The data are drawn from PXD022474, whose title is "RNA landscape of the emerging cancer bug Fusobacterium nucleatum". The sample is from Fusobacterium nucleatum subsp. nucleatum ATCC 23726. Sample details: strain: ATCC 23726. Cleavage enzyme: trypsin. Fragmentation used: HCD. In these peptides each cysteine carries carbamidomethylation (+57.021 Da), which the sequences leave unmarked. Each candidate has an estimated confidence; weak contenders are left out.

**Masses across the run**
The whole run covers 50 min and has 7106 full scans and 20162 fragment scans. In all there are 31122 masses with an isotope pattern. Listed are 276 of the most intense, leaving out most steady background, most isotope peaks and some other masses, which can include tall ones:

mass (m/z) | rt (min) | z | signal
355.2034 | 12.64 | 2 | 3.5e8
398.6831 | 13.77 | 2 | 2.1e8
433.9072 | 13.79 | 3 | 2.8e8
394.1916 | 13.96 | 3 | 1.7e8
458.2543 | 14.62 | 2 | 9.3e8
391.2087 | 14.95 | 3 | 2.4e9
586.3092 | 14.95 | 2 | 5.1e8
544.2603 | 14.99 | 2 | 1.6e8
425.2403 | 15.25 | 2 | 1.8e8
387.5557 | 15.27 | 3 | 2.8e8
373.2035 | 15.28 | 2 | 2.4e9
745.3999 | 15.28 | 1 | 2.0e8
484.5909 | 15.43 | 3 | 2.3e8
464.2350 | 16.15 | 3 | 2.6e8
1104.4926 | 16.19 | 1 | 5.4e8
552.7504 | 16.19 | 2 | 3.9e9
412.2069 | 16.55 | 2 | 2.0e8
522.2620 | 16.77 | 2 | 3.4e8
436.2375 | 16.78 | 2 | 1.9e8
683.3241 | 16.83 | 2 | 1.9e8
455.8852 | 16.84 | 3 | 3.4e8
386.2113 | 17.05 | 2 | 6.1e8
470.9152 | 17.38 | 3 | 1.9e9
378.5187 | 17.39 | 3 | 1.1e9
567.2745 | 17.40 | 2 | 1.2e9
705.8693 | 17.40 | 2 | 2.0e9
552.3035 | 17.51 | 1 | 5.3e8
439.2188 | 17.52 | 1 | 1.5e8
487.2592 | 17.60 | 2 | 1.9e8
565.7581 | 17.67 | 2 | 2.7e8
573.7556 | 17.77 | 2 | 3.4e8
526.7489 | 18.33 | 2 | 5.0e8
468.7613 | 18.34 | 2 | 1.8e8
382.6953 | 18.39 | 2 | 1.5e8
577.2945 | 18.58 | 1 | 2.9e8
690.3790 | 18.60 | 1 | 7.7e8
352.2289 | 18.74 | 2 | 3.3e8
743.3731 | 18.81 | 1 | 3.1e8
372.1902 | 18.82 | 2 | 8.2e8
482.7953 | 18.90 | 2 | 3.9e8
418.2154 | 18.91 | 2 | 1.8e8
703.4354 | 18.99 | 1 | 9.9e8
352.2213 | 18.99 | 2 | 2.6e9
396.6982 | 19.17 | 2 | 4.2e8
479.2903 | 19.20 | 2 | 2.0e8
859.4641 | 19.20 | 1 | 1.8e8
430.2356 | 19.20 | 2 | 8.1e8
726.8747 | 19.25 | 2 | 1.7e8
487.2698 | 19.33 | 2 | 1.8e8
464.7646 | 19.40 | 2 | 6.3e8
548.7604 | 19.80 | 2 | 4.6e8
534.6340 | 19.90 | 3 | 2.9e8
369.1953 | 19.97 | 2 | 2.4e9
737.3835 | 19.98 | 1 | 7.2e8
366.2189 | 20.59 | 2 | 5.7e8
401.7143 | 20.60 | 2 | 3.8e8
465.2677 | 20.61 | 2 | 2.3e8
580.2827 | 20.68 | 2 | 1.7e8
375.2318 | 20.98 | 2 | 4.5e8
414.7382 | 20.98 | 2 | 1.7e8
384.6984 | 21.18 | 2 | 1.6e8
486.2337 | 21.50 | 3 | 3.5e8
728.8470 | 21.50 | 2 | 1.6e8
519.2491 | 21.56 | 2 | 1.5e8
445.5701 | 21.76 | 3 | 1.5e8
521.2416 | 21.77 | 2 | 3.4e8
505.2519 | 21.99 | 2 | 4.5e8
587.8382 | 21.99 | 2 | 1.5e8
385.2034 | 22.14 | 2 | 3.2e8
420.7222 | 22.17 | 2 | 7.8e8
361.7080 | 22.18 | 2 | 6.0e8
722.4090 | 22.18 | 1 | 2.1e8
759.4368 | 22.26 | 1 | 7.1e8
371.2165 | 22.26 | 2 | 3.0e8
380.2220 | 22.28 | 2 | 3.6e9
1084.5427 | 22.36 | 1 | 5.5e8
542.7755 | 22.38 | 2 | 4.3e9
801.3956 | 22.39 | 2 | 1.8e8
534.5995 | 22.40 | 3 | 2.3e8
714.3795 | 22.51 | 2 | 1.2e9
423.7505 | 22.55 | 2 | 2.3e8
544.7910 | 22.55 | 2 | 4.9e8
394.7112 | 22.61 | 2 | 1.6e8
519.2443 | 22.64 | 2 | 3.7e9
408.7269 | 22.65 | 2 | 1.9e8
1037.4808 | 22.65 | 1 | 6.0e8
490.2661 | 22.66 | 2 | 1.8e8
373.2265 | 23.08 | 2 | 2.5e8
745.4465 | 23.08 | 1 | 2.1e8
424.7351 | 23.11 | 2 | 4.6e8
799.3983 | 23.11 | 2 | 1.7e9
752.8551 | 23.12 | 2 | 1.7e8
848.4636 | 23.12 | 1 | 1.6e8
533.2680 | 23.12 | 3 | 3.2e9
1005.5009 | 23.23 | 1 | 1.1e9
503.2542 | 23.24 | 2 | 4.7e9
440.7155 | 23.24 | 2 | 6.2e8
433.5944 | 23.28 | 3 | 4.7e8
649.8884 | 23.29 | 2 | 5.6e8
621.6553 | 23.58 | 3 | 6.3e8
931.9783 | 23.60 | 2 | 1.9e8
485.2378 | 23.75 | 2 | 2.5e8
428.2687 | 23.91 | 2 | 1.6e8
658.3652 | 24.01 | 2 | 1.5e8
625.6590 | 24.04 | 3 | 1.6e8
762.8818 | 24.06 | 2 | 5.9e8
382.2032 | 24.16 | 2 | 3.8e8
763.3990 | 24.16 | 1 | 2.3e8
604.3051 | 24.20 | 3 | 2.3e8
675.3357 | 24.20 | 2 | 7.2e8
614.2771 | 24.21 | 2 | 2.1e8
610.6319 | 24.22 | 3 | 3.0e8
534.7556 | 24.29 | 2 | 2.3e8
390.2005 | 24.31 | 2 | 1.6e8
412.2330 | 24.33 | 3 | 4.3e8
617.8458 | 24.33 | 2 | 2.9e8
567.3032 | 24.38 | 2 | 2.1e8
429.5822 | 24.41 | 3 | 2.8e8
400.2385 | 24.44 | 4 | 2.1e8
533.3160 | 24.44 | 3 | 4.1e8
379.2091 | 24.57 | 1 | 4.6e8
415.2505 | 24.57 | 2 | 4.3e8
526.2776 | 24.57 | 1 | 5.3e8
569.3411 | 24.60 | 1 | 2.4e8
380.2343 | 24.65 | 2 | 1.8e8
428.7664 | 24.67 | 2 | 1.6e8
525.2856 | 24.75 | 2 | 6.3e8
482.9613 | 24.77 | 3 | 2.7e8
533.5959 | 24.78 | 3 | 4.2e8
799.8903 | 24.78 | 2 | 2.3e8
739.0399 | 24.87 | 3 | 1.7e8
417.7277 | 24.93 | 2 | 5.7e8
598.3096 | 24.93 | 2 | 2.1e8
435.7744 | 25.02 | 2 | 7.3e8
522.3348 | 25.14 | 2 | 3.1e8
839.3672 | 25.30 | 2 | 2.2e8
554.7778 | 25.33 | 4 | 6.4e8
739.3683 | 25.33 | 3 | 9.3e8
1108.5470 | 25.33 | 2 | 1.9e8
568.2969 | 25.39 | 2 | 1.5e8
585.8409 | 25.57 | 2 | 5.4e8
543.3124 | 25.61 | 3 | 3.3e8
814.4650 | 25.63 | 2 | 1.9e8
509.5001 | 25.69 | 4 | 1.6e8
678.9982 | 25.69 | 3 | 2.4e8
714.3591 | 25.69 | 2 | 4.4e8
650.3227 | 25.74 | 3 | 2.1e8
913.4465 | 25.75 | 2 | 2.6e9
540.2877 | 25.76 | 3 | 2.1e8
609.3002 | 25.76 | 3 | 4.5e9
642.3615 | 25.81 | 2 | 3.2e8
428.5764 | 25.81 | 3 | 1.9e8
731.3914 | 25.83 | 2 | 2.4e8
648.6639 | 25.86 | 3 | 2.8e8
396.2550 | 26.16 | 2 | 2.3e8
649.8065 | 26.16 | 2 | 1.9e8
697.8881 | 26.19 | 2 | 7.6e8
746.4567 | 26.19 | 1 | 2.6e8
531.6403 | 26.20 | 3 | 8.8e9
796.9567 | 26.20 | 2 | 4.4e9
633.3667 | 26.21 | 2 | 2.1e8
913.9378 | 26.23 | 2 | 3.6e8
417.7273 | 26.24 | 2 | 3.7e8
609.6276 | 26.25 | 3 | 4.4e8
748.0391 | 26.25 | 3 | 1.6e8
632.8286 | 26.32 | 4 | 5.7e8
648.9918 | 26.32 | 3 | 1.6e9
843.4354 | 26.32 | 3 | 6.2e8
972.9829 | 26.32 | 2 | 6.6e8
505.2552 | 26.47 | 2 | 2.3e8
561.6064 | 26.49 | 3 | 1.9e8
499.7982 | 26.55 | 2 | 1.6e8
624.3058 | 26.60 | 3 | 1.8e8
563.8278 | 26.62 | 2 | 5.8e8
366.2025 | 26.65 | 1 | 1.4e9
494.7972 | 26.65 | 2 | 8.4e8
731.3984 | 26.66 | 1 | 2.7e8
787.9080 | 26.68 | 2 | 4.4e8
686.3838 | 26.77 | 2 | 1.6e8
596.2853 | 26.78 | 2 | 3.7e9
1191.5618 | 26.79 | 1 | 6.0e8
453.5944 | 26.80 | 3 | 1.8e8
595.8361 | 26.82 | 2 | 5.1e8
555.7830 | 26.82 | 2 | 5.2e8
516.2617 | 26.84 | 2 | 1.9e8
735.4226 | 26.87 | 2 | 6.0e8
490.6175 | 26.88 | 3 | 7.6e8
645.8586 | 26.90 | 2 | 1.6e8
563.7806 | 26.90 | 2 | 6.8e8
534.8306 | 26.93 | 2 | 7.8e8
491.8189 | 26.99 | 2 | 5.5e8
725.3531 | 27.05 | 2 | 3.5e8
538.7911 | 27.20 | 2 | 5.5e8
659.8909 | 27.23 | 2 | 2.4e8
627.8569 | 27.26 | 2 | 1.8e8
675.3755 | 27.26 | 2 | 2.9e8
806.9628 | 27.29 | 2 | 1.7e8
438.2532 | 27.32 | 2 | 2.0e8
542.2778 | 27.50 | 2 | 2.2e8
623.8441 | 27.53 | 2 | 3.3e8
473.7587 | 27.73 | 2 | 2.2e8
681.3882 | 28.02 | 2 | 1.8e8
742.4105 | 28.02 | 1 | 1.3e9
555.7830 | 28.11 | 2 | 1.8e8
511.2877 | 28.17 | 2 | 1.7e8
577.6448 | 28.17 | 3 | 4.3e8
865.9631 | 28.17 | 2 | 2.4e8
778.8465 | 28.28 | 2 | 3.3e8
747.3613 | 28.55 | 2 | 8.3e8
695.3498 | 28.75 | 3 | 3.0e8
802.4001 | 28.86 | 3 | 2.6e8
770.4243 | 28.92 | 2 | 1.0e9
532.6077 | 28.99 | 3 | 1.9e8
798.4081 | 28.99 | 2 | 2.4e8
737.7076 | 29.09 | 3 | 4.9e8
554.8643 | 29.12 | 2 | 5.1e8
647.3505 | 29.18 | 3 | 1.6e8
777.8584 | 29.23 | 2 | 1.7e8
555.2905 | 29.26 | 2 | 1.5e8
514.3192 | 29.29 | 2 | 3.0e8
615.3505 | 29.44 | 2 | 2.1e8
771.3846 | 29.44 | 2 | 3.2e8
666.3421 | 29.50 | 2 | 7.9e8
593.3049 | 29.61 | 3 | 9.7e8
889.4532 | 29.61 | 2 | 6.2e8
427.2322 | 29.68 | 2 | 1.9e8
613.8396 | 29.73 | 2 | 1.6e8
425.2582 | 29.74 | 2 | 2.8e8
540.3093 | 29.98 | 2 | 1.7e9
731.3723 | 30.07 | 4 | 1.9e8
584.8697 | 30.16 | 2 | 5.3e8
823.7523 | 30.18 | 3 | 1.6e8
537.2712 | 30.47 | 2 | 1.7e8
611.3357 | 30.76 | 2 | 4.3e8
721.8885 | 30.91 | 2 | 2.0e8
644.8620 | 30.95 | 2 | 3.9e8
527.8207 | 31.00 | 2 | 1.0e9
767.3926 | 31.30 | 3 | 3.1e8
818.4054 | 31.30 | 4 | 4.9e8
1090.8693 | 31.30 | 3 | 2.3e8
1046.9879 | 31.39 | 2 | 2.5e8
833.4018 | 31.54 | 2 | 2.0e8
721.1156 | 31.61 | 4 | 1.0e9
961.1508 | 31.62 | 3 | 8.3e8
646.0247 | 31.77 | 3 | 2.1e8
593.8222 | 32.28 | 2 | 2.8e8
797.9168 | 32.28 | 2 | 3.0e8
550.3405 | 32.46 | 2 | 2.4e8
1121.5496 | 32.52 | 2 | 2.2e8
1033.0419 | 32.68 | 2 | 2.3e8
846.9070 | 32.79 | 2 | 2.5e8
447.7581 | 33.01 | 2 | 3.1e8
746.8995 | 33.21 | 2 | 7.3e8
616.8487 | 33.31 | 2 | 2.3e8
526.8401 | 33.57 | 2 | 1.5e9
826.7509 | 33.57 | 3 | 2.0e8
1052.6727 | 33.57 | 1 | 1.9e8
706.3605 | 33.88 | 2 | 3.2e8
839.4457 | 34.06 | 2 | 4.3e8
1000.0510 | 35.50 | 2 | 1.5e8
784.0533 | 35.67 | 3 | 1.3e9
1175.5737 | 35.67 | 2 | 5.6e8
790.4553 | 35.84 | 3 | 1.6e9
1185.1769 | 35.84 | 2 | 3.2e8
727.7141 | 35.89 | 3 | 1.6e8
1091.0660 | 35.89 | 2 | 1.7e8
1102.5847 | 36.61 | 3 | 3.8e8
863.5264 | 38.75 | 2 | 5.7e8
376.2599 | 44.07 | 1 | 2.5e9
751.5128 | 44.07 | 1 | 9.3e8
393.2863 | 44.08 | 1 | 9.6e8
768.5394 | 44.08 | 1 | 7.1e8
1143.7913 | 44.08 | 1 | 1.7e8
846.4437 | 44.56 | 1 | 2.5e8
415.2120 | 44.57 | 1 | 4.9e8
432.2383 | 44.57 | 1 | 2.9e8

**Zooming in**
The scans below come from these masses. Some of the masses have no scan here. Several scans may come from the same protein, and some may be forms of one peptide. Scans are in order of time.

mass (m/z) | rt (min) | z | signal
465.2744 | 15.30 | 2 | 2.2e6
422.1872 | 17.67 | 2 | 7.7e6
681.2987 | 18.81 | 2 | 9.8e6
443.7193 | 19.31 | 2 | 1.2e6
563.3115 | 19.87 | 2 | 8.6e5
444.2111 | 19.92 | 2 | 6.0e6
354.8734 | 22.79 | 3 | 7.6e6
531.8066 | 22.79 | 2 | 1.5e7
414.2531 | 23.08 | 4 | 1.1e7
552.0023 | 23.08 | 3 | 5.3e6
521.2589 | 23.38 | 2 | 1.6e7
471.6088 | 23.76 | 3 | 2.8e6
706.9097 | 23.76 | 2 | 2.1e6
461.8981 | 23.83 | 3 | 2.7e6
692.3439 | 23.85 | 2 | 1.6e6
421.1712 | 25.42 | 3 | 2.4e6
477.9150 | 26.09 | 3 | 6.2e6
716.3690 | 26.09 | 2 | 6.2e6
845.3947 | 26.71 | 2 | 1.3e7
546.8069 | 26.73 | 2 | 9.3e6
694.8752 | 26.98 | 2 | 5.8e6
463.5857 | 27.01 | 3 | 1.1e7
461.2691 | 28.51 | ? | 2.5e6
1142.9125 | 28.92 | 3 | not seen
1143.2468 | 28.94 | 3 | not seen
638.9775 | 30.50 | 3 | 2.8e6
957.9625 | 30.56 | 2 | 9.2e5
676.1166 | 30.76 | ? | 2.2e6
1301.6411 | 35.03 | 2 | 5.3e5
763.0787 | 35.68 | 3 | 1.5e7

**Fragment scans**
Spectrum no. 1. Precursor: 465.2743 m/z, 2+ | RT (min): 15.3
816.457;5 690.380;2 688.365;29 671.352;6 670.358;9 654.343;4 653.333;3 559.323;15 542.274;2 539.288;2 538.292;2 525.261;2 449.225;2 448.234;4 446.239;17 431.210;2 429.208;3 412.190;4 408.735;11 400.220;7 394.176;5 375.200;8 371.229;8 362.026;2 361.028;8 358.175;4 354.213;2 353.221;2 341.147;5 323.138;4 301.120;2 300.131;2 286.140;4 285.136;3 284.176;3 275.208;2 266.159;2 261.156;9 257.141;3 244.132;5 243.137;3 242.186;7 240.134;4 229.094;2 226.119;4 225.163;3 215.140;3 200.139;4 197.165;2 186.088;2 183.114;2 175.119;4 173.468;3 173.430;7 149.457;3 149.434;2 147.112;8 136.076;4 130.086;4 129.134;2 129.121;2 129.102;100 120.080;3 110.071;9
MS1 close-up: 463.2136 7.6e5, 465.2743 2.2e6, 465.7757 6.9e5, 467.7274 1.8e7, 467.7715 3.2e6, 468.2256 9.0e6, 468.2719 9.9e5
Peak identities:
129.102	y1-18
688.365	y6
446.239	y4
559.323	y5
408.735	y7(2+)
670.358	y6-18
261.156	y2
375.200	y3
371.229	b3
147.112	y1
242.186	b2
400.220	y7-17(2+)
244.132	y2-17
816.457	y7
130.086	y1-17
358.175	y3-17
429.208	y4-17
225.163	b2-17
353.221	b3-18
300.131	internal ANN
Proposed sequence: LKEIANNK
Reliability: 0.99
Protein: Alanine racemase (alr, Q8RGA2)

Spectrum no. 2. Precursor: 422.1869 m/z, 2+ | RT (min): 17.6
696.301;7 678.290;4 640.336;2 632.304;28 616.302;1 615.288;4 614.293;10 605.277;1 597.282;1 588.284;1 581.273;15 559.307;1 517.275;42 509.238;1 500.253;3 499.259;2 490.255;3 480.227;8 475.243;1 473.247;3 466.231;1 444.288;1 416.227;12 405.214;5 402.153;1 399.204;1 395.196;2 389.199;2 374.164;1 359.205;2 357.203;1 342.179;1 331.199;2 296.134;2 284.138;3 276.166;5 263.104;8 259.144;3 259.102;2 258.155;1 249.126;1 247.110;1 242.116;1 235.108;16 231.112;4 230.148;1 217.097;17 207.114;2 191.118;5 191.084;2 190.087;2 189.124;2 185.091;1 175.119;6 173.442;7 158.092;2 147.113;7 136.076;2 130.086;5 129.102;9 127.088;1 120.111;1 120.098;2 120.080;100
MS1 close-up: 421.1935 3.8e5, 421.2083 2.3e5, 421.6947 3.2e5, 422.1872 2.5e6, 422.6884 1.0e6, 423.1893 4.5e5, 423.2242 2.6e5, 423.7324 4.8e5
Peak identities:
120.080	imm F
517.275	y5-64
632.304	y6-64
235.108	a2
581.273	y5
416.227	y4-64
480.227	y4
263.104	b2
696.301	y6
175.119	y1
276.166	y2
678.290	y6-18
259.144	y2-17
359.205	y3-64
158.092	y1-17
258.155	y2-18
Proposed sequence: FDTGM[+15.9949]TR
Reliability: 0.99
Protein: Alanine racemase (alr, Q8RGA2)

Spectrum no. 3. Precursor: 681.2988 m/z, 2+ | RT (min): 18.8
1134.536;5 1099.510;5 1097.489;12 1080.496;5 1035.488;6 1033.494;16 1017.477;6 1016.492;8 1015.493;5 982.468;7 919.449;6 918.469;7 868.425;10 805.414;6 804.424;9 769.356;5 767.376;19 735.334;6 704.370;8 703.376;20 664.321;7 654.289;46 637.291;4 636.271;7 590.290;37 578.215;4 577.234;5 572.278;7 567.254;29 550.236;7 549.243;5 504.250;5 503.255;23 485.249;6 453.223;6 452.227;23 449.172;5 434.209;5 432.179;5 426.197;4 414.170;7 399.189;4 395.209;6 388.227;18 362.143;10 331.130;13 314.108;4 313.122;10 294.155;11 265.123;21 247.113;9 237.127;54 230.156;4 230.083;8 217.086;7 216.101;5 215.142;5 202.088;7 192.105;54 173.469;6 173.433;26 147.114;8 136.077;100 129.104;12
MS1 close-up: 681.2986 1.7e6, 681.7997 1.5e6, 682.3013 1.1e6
Peak identities:
136.077	imm Y
237.127	a2
654.289	y6
590.290	y6-64
567.254	y5
452.227	y4
503.255	y5-64
265.123	b2
703.376	y7-64
767.376	y7
388.227	y4-64
1033.494	y10-64
331.130	internal TDN
1097.489	y10
129.104	y1-18
294.155	y2
313.122	internal TDN-18
868.425	y8
362.143	b3-18
804.424	y8-64
247.113	b2-18
147.114	y1
636.271	y6-18
550.236	y5-17
918.469	y9-64
982.468	y9
395.209	y3
432.179	internal TDNT
577.234	b5-18
434.209	y4-18
549.243	y10(2+)
426.197	y8-17(2+)
230.156	y2-64
578.215	b5-17
Proposed sequence: YTDNTLSN[+0.9840]GTM[+15.9949]K
Reliability: 0.99
Protein: MORN repeat protein (HMPREF0397_2085, D5RFV0)

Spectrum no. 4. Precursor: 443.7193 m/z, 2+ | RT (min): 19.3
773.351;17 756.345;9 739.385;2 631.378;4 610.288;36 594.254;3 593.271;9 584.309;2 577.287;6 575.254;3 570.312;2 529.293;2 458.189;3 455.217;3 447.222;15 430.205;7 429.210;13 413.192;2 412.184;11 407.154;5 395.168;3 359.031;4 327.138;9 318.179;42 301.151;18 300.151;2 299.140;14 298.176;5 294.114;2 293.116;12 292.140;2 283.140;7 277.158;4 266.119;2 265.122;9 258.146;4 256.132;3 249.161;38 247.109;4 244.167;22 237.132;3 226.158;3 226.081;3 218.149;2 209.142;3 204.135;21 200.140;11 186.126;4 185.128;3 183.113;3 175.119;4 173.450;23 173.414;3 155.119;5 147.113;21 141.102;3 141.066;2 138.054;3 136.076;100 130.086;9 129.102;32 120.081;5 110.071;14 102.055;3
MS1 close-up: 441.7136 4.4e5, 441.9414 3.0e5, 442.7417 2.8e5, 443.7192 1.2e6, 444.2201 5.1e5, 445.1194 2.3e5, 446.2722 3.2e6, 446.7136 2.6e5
Peak identities:
136.076	imm Y
318.179	y3
249.161	a2
610.288	y5
129.102	y1-18
204.135	y2
147.113	y1
301.151	y3-17
773.351	y6
447.222	y4
299.140	internal YY-28
429.210	y4-18
293.116	internal YE
265.122	internal YE-28
130.086	y1-17
327.138	internal YY
277.158	b2
186.126	y2-18
102.055	imm E
Proposed sequence: IYYENGK
Reliability: 0.98
Protein: MORN repeat protein (HMPREF0397_2085, D5RFV0)

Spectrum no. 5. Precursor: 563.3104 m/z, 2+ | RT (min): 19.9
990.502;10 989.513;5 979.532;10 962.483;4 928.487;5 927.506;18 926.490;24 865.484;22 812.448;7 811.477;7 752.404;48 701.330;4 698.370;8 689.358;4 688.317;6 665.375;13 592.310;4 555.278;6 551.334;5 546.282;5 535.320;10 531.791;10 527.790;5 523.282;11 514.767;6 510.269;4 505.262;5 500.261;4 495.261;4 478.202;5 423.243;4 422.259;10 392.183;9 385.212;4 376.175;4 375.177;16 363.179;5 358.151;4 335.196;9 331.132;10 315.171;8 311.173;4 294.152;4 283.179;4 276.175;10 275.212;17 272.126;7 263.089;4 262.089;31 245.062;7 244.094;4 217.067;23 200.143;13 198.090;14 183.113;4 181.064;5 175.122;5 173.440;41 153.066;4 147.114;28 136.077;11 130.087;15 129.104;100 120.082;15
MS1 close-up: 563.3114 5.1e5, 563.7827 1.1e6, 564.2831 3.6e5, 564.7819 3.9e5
Peak identities:
129.104	y1-18
147.114	y1
926.490	y8
130.087	y1-17
200.143	b2
136.077	imm Y
979.532	b9
535.320	y5
335.196	y3
315.171	b3
698.370	y6
811.477	y7
527.790	y9(2+)
183.113	b2-17
962.483	b9-17
Proposed sequence: AKDLYISSTK
Reliability: 0.99
Protein: 3-oxoacyl-[acyl-carrier-protein] synthase 2 (fabF, D5RC74)

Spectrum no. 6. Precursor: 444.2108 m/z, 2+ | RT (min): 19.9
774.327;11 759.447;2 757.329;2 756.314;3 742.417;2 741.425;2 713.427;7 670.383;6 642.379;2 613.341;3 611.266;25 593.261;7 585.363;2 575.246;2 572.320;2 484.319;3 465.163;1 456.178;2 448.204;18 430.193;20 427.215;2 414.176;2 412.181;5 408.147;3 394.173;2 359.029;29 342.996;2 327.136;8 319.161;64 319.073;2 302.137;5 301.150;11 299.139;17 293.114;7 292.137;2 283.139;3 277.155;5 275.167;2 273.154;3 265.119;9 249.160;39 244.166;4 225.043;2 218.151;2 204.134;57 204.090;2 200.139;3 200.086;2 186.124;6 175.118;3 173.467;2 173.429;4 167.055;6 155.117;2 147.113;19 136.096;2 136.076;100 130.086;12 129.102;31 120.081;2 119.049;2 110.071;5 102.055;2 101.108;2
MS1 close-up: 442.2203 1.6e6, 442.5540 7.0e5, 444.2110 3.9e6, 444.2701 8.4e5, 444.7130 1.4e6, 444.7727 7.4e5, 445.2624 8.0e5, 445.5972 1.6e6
Compared with scan 4, this peptide measures about 0.98 Da heavier. Shared peaks include scan 4's b2, y1 and y2. Moved by the same mass: scan 4's y3 to 319.161, y4 to 448.204, y5 to 611.266, y6 to 774.327.
Peak identities:
136.076	imm Y
319.161	y3
204.134	y2
249.160	a2
129.102	y1-18
611.266	y5
430.193	y4-18
147.113	y1
448.204	y4
299.139	internal YY-28
130.086	y1-17
774.327	y6
301.150	y3-18
265.119	internal YE-28
327.136	internal YY
293.114	internal YE
593.261	y5-18
186.124	y2-18
302.137	y3-17
277.155	b2
756.314	y6-18
102.055	imm E
101.108	imm K
456.178	internal YYE
465.163	internal YEN[+0.9840]G
Proposed sequence: IYYEN[+0.9840]GK
Reliability: 0.98
Protein: MORN repeat protein (HMPREF0397_2085, D5RFV0)

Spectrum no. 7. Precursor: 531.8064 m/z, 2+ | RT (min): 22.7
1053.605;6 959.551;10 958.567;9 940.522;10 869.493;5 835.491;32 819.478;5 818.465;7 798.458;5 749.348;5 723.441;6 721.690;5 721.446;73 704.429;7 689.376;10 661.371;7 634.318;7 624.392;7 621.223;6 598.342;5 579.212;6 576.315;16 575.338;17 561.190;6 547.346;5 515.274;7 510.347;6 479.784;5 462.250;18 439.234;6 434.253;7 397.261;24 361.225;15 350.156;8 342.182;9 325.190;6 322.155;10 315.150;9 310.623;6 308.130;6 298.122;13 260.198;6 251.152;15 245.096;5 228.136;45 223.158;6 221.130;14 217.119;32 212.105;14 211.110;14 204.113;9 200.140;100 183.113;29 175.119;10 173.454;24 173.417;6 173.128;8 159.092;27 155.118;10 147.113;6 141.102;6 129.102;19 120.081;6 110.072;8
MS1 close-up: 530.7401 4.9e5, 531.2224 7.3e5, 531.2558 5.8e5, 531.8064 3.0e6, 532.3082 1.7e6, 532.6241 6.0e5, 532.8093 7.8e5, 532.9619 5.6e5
Peak identities:
200.140	a2
721.446	y6
228.136	b2
835.491	y7
397.261	y3
129.102	y1-18
462.250	internal PNIH
575.338	internal PNIHL
251.152	internal IH
361.225	y6(2+)
211.110	b2-17
212.105	internal NP
342.182	b3
110.072	imm H
624.392	y5
818.465	y7-17
704.429	y6-17
325.190	internal LNP
147.113	y1
510.347	y4
223.158	internal IH-28
439.234	b4
260.198	y2
Proposed sequence: NLNPNIHLK
Reliability: 0.99
Protein: Alanine racemase (alr, Q8RGA2)

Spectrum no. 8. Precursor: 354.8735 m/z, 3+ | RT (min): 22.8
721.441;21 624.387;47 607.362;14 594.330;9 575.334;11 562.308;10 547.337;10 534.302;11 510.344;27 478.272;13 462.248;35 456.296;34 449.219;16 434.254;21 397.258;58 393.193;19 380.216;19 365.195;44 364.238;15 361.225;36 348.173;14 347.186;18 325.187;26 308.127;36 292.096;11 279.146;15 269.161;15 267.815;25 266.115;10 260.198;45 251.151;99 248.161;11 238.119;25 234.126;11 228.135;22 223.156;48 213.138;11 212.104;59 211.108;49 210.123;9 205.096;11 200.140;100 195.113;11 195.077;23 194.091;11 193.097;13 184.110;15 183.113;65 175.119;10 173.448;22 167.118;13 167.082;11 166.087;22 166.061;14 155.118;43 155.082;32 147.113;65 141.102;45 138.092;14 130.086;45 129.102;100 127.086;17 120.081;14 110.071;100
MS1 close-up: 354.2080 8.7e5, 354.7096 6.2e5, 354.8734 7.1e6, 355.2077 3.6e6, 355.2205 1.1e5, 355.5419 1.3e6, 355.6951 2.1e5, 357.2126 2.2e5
Same neutral mass as scan 7, at another charge and at about the same time. Shared peaks include that scan's b2, y1, y2, y3, y4, y5, y6 and y6(2+).
Peak identities:
110.071	imm H
129.102	y1-18
200.140	a2
147.113	y1
397.258	y3
211.108	b2-17
624.387	y5
130.086	y1-17
260.198	y2
365.195	internal NIH
361.225	y6(2+)
462.248	internal PNIH
510.344	y4
325.187	internal LNP
228.135	b2
721.441	y6
364.238	internal IHL
607.362	y5-17
575.334	internal PNIHL
210.123	b2-18
Proposed sequence: NLNPNIHLK
Reliability: 0.99
Protein: Alanine racemase (alr, Q8RGA2)

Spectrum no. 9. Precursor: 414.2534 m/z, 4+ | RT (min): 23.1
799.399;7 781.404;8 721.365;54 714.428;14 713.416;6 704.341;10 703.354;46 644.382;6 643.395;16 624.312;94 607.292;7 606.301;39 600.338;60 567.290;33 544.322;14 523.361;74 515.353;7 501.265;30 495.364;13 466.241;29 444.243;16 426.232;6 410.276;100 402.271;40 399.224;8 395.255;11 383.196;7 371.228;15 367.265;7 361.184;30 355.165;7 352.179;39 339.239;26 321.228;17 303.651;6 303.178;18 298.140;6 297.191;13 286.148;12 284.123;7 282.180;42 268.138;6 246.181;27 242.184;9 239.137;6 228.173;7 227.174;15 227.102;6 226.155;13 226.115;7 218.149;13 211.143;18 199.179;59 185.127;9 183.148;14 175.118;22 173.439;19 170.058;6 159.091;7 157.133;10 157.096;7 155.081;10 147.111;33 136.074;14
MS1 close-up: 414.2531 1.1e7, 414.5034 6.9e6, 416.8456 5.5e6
Compared with scan 1, the neutral mass is about 724.45 Da heavier. The peaks in common include that scan's b2, b3 and y1.
Peak identities:
402.271	y4
147.111	y1
246.181	y2
371.228	b3
242.184	b2
515.353	y5
Proposed sequence: LKEIANNKEVLGVVK
Reliability: 0.90
Protein: a variant or close relative of Alanine racemase (alr, Q8RGA2)

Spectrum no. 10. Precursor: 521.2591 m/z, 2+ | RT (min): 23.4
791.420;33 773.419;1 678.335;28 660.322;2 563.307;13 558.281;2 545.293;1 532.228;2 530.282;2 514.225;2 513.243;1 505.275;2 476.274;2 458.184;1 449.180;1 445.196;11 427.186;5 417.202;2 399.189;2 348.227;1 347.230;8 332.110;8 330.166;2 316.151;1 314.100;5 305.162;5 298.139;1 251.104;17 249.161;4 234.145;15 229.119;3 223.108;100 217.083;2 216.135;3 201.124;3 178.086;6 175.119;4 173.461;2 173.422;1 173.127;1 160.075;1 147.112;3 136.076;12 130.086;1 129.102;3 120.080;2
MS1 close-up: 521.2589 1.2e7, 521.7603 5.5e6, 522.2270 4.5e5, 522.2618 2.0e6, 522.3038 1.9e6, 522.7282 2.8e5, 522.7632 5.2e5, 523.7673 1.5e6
Peak identities:
223.108	a2
791.420	y7
678.335	y6
251.104	b2
234.145	y2
563.307	y5
136.076	imm Y
445.196	internal IDSE
347.230	y3
332.110	internal DSE
314.100	internal DSE-18
201.124	internal IS
229.119	internal ID
147.112	y1
129.102	y1-18
216.135	y2-18
417.202	internal SEIS
217.083	internal SE
330.166	internal SEI
476.274	y4
660.322	y6-18
316.151	internal IDS
130.086	y1-17
298.139	internal IDS-18
545.293	y5-18
Proposed sequence: SYIDSEISK
Reliability: 0.99
Protein: MORN repeat protein (HMPREF0397_2085, D5RFV0)

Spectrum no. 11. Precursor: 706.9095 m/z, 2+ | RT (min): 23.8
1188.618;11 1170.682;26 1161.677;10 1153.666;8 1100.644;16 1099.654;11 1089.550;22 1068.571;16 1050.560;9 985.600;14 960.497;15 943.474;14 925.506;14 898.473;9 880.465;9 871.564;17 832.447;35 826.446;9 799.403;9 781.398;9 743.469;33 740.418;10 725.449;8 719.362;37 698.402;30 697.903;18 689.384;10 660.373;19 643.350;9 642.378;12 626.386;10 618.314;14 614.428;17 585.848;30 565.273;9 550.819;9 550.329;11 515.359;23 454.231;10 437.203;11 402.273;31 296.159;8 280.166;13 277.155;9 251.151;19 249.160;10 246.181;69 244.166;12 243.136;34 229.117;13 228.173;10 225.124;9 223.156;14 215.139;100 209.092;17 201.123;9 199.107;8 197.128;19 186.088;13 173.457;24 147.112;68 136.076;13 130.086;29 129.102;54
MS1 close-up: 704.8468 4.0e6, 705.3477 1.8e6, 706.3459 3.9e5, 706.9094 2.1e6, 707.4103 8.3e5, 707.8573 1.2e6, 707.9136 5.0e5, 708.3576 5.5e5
Relative to scan 9, the neutral mass is about 241.18 Da lighter. The peaks in common include scan 9's y1, y2, y4 and y5.
Peak identities:
215.139	a2
246.181	y2
147.112	y1
129.102	y1-18
243.136	b2
743.469	y7
402.273	y4
585.848	y11(2+)
698.402	p-17(2+)
130.086	y1-17
1170.682	y11
515.359	y5
697.903	p-18(2+)
614.428	y6
871.564	y8
1068.571	b10
985.600	y9
186.088	internal AN
229.117	internal EV
642.378	y12(2+)
550.329	y10(2+)
1099.654	y10
228.173	y2-18
898.473	b8
1050.560	b10-18
225.124	b2-18
781.398	b7-18
799.403	b7
880.465	b8-18
201.123	internal EV-28
296.159	b3-18
725.449	y7-18
1153.666	y11-17
Proposed sequence: EIANNKEVLGVVK
Reliability: 0.99
Protein: a variant or close relative of Alanine racemase (alr, Q8RGA2)

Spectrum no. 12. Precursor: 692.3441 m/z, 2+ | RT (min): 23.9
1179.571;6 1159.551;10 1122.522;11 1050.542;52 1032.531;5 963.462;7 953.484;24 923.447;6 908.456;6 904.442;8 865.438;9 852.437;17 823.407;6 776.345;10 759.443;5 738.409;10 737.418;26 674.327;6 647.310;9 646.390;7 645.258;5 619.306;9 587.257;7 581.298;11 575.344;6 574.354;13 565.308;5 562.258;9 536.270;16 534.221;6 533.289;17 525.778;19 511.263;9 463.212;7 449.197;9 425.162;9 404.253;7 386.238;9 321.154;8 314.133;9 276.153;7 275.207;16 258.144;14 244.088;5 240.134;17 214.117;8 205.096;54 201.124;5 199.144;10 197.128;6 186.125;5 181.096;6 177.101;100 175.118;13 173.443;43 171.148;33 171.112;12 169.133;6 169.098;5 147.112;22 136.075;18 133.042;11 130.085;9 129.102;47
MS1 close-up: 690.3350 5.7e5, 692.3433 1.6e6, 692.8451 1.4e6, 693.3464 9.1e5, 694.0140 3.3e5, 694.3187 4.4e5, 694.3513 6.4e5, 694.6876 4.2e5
Peak identities:
177.101	a2
205.096	b2
1050.542	y9
129.102	y1-18
737.418	y6
953.484	y8
147.112	y1
525.778	y9(2+)
136.075	imm Y
240.134	internal EK-18
852.437	y7
275.207	y2
258.144	internal EK
574.354	y5
171.112	internal GI
581.298	y10-18(2+)
314.133	internal PTD
130.085	y1-17
386.238	y3-18
404.253	y3
1179.571	y10
534.221	internal PTDYG
1032.531	y9-18
Proposed sequence: GFEPTDYGIEKK
Reliability: 0.99
Protein: 3-oxoacyl-[acyl-carrier-protein] synthase 2 (fabF, D5RC74)

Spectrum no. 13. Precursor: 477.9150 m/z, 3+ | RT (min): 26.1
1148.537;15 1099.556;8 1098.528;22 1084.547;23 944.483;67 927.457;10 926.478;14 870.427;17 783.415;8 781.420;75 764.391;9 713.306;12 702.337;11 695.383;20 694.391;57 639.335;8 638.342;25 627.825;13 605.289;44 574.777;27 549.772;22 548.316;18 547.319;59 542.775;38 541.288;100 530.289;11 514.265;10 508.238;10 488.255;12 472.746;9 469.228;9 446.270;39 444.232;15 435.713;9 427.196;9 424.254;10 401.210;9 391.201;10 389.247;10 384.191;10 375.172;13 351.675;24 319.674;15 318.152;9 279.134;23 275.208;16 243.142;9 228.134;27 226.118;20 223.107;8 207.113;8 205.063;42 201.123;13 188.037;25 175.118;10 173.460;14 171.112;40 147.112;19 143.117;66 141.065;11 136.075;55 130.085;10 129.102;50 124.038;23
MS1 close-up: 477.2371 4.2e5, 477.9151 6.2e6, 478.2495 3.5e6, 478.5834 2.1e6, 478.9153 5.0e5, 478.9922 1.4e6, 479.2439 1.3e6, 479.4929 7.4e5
Peak identities:
781.420	y7
944.483	y8
143.117	a2
547.319	y5
694.391	y6
136.075	imm Y
129.102	y1-18
205.063	internal GM[+15.9949]
171.112	b2
446.270	y4
542.775	y10-64(2+)
228.134	internal GIG
574.777	y10(2+)
1084.547	y10-64
147.112	y1
275.208	y2
1148.537	y10
926.478	y8-18
375.172	internal GIGM[+15.9949]
488.255	b5
530.289	y5-17
424.254	b5-64
927.457	y8-17
389.247	y3
130.085	y1-17
472.746	y8(2+)
764.391	y7-17
Proposed sequence: LGIGM[+15.9949]YSFTGNKK
Reliability: 0.99
Protein: Alanine racemase (alr, Q8RGA2)

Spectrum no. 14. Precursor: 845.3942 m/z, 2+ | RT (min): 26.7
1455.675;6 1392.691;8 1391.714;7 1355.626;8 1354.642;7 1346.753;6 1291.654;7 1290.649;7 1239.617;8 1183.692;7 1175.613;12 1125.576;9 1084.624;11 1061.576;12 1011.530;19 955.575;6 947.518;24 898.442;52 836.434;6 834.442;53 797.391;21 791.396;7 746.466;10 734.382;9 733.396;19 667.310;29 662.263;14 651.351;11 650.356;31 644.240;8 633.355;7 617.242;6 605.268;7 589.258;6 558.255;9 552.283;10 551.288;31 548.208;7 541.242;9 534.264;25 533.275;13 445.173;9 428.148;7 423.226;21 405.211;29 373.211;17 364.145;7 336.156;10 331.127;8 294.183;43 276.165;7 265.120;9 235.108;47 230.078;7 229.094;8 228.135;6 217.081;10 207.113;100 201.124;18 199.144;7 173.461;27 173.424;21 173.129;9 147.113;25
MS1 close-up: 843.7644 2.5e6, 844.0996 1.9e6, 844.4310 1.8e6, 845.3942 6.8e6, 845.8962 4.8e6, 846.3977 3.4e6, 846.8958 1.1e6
Peak identities:
207.113	a2
834.442	y7-64
898.442	y7
235.108	b2
294.183	y2
551.288	y4
650.356	y5
405.211	y3-18
147.113	y1
534.264	y4-17
797.391	y6
423.226	y3
733.396	y6-64
1011.530	y8
533.275	y4-18
1175.613	y10-64
1061.576	y9-64
336.156	b3
217.081	internal TD
1125.576	y9
265.120	internal YT
445.173	internal TDNN
229.094	internal NN
1239.617	y10
331.127	internal TDN
1291.654	y11-64 iso1
1290.649	y11-64
1354.642	y11
230.078	internal DN
548.208	b5-17
228.135	internal NL
1455.675	y12
Proposed sequence: AYTDNNLTM[+15.9949]VQEFK
Reliability: 0.99
Protein: MORN repeat protein (HMPREF0397_2085, D5RFV0)

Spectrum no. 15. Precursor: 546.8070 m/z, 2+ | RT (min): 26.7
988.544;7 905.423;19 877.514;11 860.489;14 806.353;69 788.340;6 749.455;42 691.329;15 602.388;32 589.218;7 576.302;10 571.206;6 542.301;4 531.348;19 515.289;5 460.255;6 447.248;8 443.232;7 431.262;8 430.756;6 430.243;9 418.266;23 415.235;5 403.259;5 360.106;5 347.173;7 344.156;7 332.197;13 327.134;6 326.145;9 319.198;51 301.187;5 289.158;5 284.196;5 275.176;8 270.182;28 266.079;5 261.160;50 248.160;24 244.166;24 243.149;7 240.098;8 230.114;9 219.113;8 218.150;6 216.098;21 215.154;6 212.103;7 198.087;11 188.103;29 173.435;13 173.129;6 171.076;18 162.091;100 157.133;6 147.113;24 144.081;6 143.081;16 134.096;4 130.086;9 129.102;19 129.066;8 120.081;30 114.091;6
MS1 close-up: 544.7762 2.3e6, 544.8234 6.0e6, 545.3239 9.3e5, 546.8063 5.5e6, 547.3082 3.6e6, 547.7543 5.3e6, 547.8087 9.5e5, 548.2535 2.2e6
Peak identities:
319.198	y3
749.455	y7
602.388	y6
120.081	imm F
188.103	a2
147.113	y1
248.160	y2
418.266	y4
216.098	b2
531.348	y5
129.102	y1-18
860.489	y8-17
332.197	internal FAL
877.514	y8
198.087	b2-18
130.086	y1-17
326.145	b3-18
431.262	internal FALV
347.173	internal QFA
344.156	b3
460.255	internal QFAL
284.196	internal ALV
301.187	y3-18
Proposed sequence: NTQFALVATK
Reliability: 0.99
Protein: 3-oxoacyl-[acyl-carrier-protein] synthase 2 (fabF, D5RC74)

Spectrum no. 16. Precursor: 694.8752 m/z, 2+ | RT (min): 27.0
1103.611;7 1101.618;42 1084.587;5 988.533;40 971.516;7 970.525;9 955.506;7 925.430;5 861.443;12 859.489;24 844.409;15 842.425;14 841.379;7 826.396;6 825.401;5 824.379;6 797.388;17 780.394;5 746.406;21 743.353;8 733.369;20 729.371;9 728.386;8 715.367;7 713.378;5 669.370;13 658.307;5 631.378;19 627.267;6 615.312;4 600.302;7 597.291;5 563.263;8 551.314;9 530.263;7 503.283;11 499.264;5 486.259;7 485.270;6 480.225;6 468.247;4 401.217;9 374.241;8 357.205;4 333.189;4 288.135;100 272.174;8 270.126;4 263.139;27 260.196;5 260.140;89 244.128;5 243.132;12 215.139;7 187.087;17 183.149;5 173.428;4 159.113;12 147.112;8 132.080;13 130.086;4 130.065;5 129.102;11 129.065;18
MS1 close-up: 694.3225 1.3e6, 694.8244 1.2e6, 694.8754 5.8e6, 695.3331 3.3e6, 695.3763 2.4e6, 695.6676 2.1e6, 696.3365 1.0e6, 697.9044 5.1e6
Peak identities:
288.135	b2
260.140	a2
1101.618	y9
988.533	y8
859.489	y7
746.406	y6
631.378	y5
243.132	internal IE
503.283	y4
129.102	y1-18
401.217	b3
551.314	y9(2+)
970.525	y8-18
147.112	y1
374.241	y3
530.263	b4
486.259	y4-17
215.139	internal IE-28
485.270	y4-18
1084.587	y9-17
260.196	y2
244.128	internal DK
270.126	b2-18
130.086	y1-17
Proposed sequence: TWIEIDKENLK
Reliability: 0.99
Protein: Alanine racemase (alr, Q8RGA2)

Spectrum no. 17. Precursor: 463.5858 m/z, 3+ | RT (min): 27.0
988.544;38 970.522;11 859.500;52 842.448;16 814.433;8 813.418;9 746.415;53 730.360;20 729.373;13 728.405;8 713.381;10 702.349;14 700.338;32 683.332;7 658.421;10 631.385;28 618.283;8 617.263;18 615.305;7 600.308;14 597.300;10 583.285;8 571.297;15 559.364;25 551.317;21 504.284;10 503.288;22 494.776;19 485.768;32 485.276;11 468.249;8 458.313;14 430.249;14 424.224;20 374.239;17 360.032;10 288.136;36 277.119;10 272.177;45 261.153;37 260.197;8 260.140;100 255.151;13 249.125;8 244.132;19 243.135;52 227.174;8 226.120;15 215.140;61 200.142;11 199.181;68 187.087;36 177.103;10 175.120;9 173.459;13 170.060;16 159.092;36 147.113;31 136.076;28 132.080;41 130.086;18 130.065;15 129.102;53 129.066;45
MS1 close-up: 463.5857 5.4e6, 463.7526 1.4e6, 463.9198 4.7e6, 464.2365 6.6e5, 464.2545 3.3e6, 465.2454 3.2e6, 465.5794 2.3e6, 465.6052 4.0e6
The same neutral mass as scan 16, at another charge and at about the same time. Recurring here: scan 16's y2, y3, y4, y5, y6, y7, y8 and y9(2+).
Peak identities:
260.140	a2
215.140	internal IE-28
129.102	y1-18
746.415	y6
243.135	internal IE
859.500	y7
988.544	y8
288.136	b2
159.092	imm W
485.768	y8-18(2+)
147.113	y1
631.385	y5
503.288	y4
551.317	y9(2+)
244.132	internal DK
494.776	y8(2+)
130.086	y1-17
374.239	y3
430.249	y7(2+)
729.373	y6-17
970.522	y8-18
485.276	y4-18
728.405	y6-18
260.197	y2
Proposed sequence: TWIEIDKENLK
Reliability: 0.99
Protein: Alanine racemase (alr, Q8RGA2)

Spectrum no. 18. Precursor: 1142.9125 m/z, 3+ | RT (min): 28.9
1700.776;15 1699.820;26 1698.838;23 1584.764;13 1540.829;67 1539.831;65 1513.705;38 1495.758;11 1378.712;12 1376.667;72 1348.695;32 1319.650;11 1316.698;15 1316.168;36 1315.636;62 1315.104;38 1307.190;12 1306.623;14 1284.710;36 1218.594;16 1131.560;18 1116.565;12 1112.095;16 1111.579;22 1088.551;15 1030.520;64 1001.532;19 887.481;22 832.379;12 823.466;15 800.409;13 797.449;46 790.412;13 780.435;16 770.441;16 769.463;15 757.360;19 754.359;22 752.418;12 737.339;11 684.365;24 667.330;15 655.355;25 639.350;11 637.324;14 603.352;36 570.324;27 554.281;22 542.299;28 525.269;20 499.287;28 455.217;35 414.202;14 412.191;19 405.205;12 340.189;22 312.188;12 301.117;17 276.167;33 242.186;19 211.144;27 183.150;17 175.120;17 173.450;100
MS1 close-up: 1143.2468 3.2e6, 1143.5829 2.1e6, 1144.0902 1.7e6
Peak identities:
1376.667	y13
1030.520	y9
797.449	b8
1513.705	y14
603.352	y5
276.167	y2
499.287	b5
570.324	b6
684.365	b7
340.189	internal PLE
554.281	internal PLEDV
757.360	y14(2+)
1131.560	y10
175.120	y1
780.435	b8-17
1218.594	y11
667.330	b7-17
1306.623	y24-17(2+)
1584.764	y15
405.205	y3
1319.650	y12
Proposed sequence: AALKDANIPLEDVTYINAHGTSTPTNDVVETR with an M+1 precursor
Reliability: 0.65
Runners-up: AALKDANIPLEDVTYIN[+0.9840]AHGTSTPTNDVVETR 0.20
Protein: 3-oxoacyl-[acyl-carrier-protein] synthase 2 (fabF, D5RC74)

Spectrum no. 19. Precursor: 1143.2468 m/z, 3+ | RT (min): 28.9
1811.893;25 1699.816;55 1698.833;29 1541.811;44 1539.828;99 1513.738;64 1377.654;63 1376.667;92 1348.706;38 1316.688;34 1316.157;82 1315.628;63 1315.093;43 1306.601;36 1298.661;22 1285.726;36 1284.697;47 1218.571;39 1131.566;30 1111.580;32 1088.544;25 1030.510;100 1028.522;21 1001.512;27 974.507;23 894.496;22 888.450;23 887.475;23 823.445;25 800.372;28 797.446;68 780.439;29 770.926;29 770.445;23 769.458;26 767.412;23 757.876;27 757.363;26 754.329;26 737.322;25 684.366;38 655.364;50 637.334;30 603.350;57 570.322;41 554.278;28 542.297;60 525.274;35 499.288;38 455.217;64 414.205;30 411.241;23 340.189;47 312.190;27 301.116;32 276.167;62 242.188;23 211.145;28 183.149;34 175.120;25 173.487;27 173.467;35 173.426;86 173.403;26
Peak identities:
1030.510	y9
1376.667	y13
797.446	b8
1513.738	y14
455.217	internal PLED
276.167	y2
603.350	y5
340.189	internal PLE
570.322	b6
499.288	b5
684.366	b7
1306.601	y24-17(2+)
301.116	internal DAN
1131.566	y10
780.439	b8-17
1698.833	y16
757.363	y14(2+)
769.458	a8
175.120	y1
1811.893	y17
894.496	b9
Proposed sequence: AALKDANIPLEDVTYINAHGTSTPTNDVVETR with an M+2 precursor
Reliability: 0.80
Runners-up: AALKDANIPLEDVTYIN[+0.9840]AHGTSTPTNDVVETR with an M+1 precursor 0.10
Protein: 3-oxoacyl-[acyl-carrier-protein] synthase 2 (fabF, D5RC74)

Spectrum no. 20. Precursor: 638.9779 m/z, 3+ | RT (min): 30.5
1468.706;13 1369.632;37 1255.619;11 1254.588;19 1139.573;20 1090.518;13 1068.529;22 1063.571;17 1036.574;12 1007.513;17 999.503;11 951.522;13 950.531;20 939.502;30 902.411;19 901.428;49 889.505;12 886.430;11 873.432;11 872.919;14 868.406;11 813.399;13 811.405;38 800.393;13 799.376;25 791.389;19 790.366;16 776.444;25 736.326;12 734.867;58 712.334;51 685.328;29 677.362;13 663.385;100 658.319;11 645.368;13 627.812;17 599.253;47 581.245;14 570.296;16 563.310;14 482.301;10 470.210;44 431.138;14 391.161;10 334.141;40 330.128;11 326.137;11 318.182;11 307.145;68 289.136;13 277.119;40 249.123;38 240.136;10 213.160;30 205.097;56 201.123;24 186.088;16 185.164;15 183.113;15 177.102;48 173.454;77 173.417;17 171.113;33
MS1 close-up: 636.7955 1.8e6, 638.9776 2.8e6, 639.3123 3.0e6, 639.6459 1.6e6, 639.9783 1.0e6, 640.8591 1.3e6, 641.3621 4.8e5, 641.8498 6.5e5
Peak identities:
307.145	y2
734.867	y12(2+)
205.097	internal GF
712.334	y5
901.428	y15(2+)
177.102	internal GF-28
599.253	y4
470.210	y3
277.119	internal FE
334.141	internal GFE
249.123	internal FE-28
811.405	y6
1369.632	y11
171.113	b2
939.502	y7
213.160	internal VI
685.328	y11(2+)
799.376	y13(2+)
1068.529	y8
1139.573	y9
1254.588	y10
627.812	y10(2+)
790.366	y13-18(2+)
570.296	y9(2+)
185.164	internal VI-28
872.919	y14(2+)
581.245	y4-18
1468.706	y12
289.136	y2-18
318.182	b3
Proposed sequence: LGFEVDDAEKVIEYCK
Reliability: 0.99
Protein: Alanine racemase (alr, Q8RGA2)

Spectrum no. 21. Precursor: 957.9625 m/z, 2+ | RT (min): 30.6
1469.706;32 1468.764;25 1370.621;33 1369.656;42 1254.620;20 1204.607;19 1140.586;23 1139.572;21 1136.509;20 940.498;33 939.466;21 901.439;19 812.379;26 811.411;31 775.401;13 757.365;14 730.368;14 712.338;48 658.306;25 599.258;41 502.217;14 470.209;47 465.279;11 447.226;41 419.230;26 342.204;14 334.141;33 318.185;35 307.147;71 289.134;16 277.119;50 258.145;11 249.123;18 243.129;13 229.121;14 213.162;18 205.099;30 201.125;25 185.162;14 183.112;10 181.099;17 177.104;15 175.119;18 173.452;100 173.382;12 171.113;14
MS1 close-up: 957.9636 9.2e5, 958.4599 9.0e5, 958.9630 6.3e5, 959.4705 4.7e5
The same neutral mass as scan 20, in a different charge state and at about the same time. Shared peaks include scan 20's y2, y3, y4, y5, y6, y9, y11 and y15(2+).
Peak identities:
307.147	y2
712.338	y5
470.209	y3
1369.656	y11
447.226	b4
599.258	y4
318.185	b3
334.141	internal GFE
811.411	y6
419.230	a4
1139.572	y9
1254.620	y10
901.439	y15(2+)
289.134	y2-18
342.204	internal VIE
171.113	b2
Proposed sequence: LGFEVDDAEKVIEYCK
Reliability: 0.99
Protein: Alanine racemase (alr, Q8RGA2)

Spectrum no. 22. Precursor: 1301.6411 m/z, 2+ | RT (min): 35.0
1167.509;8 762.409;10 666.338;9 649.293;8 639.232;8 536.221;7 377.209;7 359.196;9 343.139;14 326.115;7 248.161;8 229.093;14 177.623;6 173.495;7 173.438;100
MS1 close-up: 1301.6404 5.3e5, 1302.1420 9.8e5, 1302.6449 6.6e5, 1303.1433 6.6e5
Peak identities:
229.093	b2
343.139	b3
762.409	y7
359.196	y3-18
666.338	b6-17
248.161	y2
326.115	b3-17
377.209	y3
Proposed sequence: NNNLNLVGIFSHLSDSDGNTIETK
Reliability: 0.60
Protein: Alanine racemase (alr, Q8RGA2), if the peptide is right

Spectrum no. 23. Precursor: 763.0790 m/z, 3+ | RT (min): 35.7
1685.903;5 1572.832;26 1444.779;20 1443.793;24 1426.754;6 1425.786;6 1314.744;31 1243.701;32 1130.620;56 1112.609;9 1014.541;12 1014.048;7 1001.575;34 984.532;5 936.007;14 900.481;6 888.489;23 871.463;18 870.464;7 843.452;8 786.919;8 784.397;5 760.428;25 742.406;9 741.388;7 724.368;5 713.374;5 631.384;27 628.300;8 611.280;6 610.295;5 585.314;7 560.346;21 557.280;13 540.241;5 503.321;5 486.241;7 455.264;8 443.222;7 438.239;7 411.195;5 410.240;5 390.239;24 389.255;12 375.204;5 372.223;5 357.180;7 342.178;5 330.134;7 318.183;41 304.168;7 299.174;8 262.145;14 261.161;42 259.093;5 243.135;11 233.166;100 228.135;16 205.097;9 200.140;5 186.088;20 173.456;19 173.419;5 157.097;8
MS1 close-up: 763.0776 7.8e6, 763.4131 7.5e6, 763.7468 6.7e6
Peak identities:
233.166	a2
1130.620	y10
261.161	b2
318.183	b3
1001.575	y9
1243.701	y11
1314.744	y12
631.384	y6
1572.832	y14
760.428	y7
390.239	y3
1443.793	y13
888.489	y8
560.346	y5
186.088	internal AN
871.463	y8-17
228.135	internal NL
936.007	y17(2+)
262.145	y2
1014.541	y19(2+) iso1
243.135	internal LE
1112.609	y10-18
205.097	internal FG
742.406	y7-18
157.097	internal GV
299.174	internal ANL
843.452	y15(2+)
786.919	y14(2+)
443.222	internal LEEA
585.314	b6-17
1014.048	y19(2+)
304.168	internal FGV
330.134	internal EEA
357.180	internal NLE
1425.786	y13-18
1426.754	y13-17
900.481	y16(2+)
372.223	y3-18
200.140	internal NL-28
375.204	internal FGVA
259.093	internal EE
984.532	y9-17
503.321	y4
1685.903	y15
Proposed sequence: LFGVANLEEAIELQEAGIKDK
Reliability: 0.99
Protein: Alanine racemase (alr, Q8RGA2)

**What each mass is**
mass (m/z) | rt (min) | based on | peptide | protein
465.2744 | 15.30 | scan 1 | LKEIANNK | alr
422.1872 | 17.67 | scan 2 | FDTGM[+15.9949]TR | alr
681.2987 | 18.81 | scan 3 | YTDNTLSN[+0.9840]GTM[+15.9949]K | MORN repeat protein (D5RFV0)
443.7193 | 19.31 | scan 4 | IYYENGK | MORN repeat protein (D5RFV0)
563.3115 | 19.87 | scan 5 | AKDLYISSTK | fabF
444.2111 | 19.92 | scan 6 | IYYEN[+0.9840]GK | MORN repeat protein (D5RFV0)
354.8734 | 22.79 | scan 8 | NLNPNIHLK | alr
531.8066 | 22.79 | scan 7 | NLNPNIHLK | alr
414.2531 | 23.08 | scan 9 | LKEIANNKEVLGVVK | a variant or close relative of alr
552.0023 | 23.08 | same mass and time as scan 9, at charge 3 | LKEIANNKEVLGVVK | a variant or close relative of alr
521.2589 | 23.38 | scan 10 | SYIDSEISK | MORN repeat protein (D5RFV0)
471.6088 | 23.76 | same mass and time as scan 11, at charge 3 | EIANNKEVLGVVK | a variant or close relative of alr
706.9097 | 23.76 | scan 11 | EIANNKEVLGVVK | a variant or close relative of alr
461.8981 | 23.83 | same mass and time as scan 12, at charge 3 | GFEPTDYGIEKK | fabF
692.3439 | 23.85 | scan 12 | GFEPTDYGIEKK | fabF
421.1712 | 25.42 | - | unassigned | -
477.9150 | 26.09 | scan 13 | LGIGM[+15.9949]YSFTGNKK | alr
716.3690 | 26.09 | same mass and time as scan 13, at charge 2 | LGIGM[+15.9949]YSFTGNKK | alr
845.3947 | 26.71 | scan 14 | AYTDNNLTM[+15.9949]VQEFK | MORN repeat protein (D5RFV0)
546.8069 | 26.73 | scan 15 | NTQFALVATK | fabF
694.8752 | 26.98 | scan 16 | TWIEIDKENLK | alr
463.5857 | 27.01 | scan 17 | TWIEIDKENLK | alr
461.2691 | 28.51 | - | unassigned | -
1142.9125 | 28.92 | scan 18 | AALKDANIPLEDVTYINAHGTSTPTNDVVETR with an M+1 precursor (uncertain) | fabF
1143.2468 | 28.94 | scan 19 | AALKDANIPLEDVTYINAHGTSTPTNDVVETR with an M+2 precursor (uncertain) | fabF
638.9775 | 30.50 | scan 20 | LGFEVDDAEKVIEYCK | alr
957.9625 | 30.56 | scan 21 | LGFEVDDAEKVIEYCK | alr
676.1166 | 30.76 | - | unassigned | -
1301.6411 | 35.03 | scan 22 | NNNLNLVGIFSHLSDSDGNTIETK (uncertain) | alr, if the peptide is right
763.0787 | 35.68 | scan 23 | LFGVANLEEAIELQEAGIKDK | alr

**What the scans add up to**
- Scans 1, 2, 7, 8, 9, 11, 13, 16, 17, 20, 21 and 23: 9 peptides of Alanine racemase (alr, Q8RGA2) or of its close relatives. Scan 22 may belong here too.
- Scans 3, 4, 6, 10 and 14: 4 peptides of MORN repeat protein (HMPREF0397_2085, D5RFV0). These scans cover residues 194-216, 238-249 and 296-302 of its 343 residues.
- Scans 5, 12, 15, 18 and 19: 4 peptides of 3-oxoacyl-[acyl-carrier-protein] synthase 2 (fabF, D5RC74). These scans cover residues 54-65, 73-82, 285-316 and 326-335 of its 413 residues.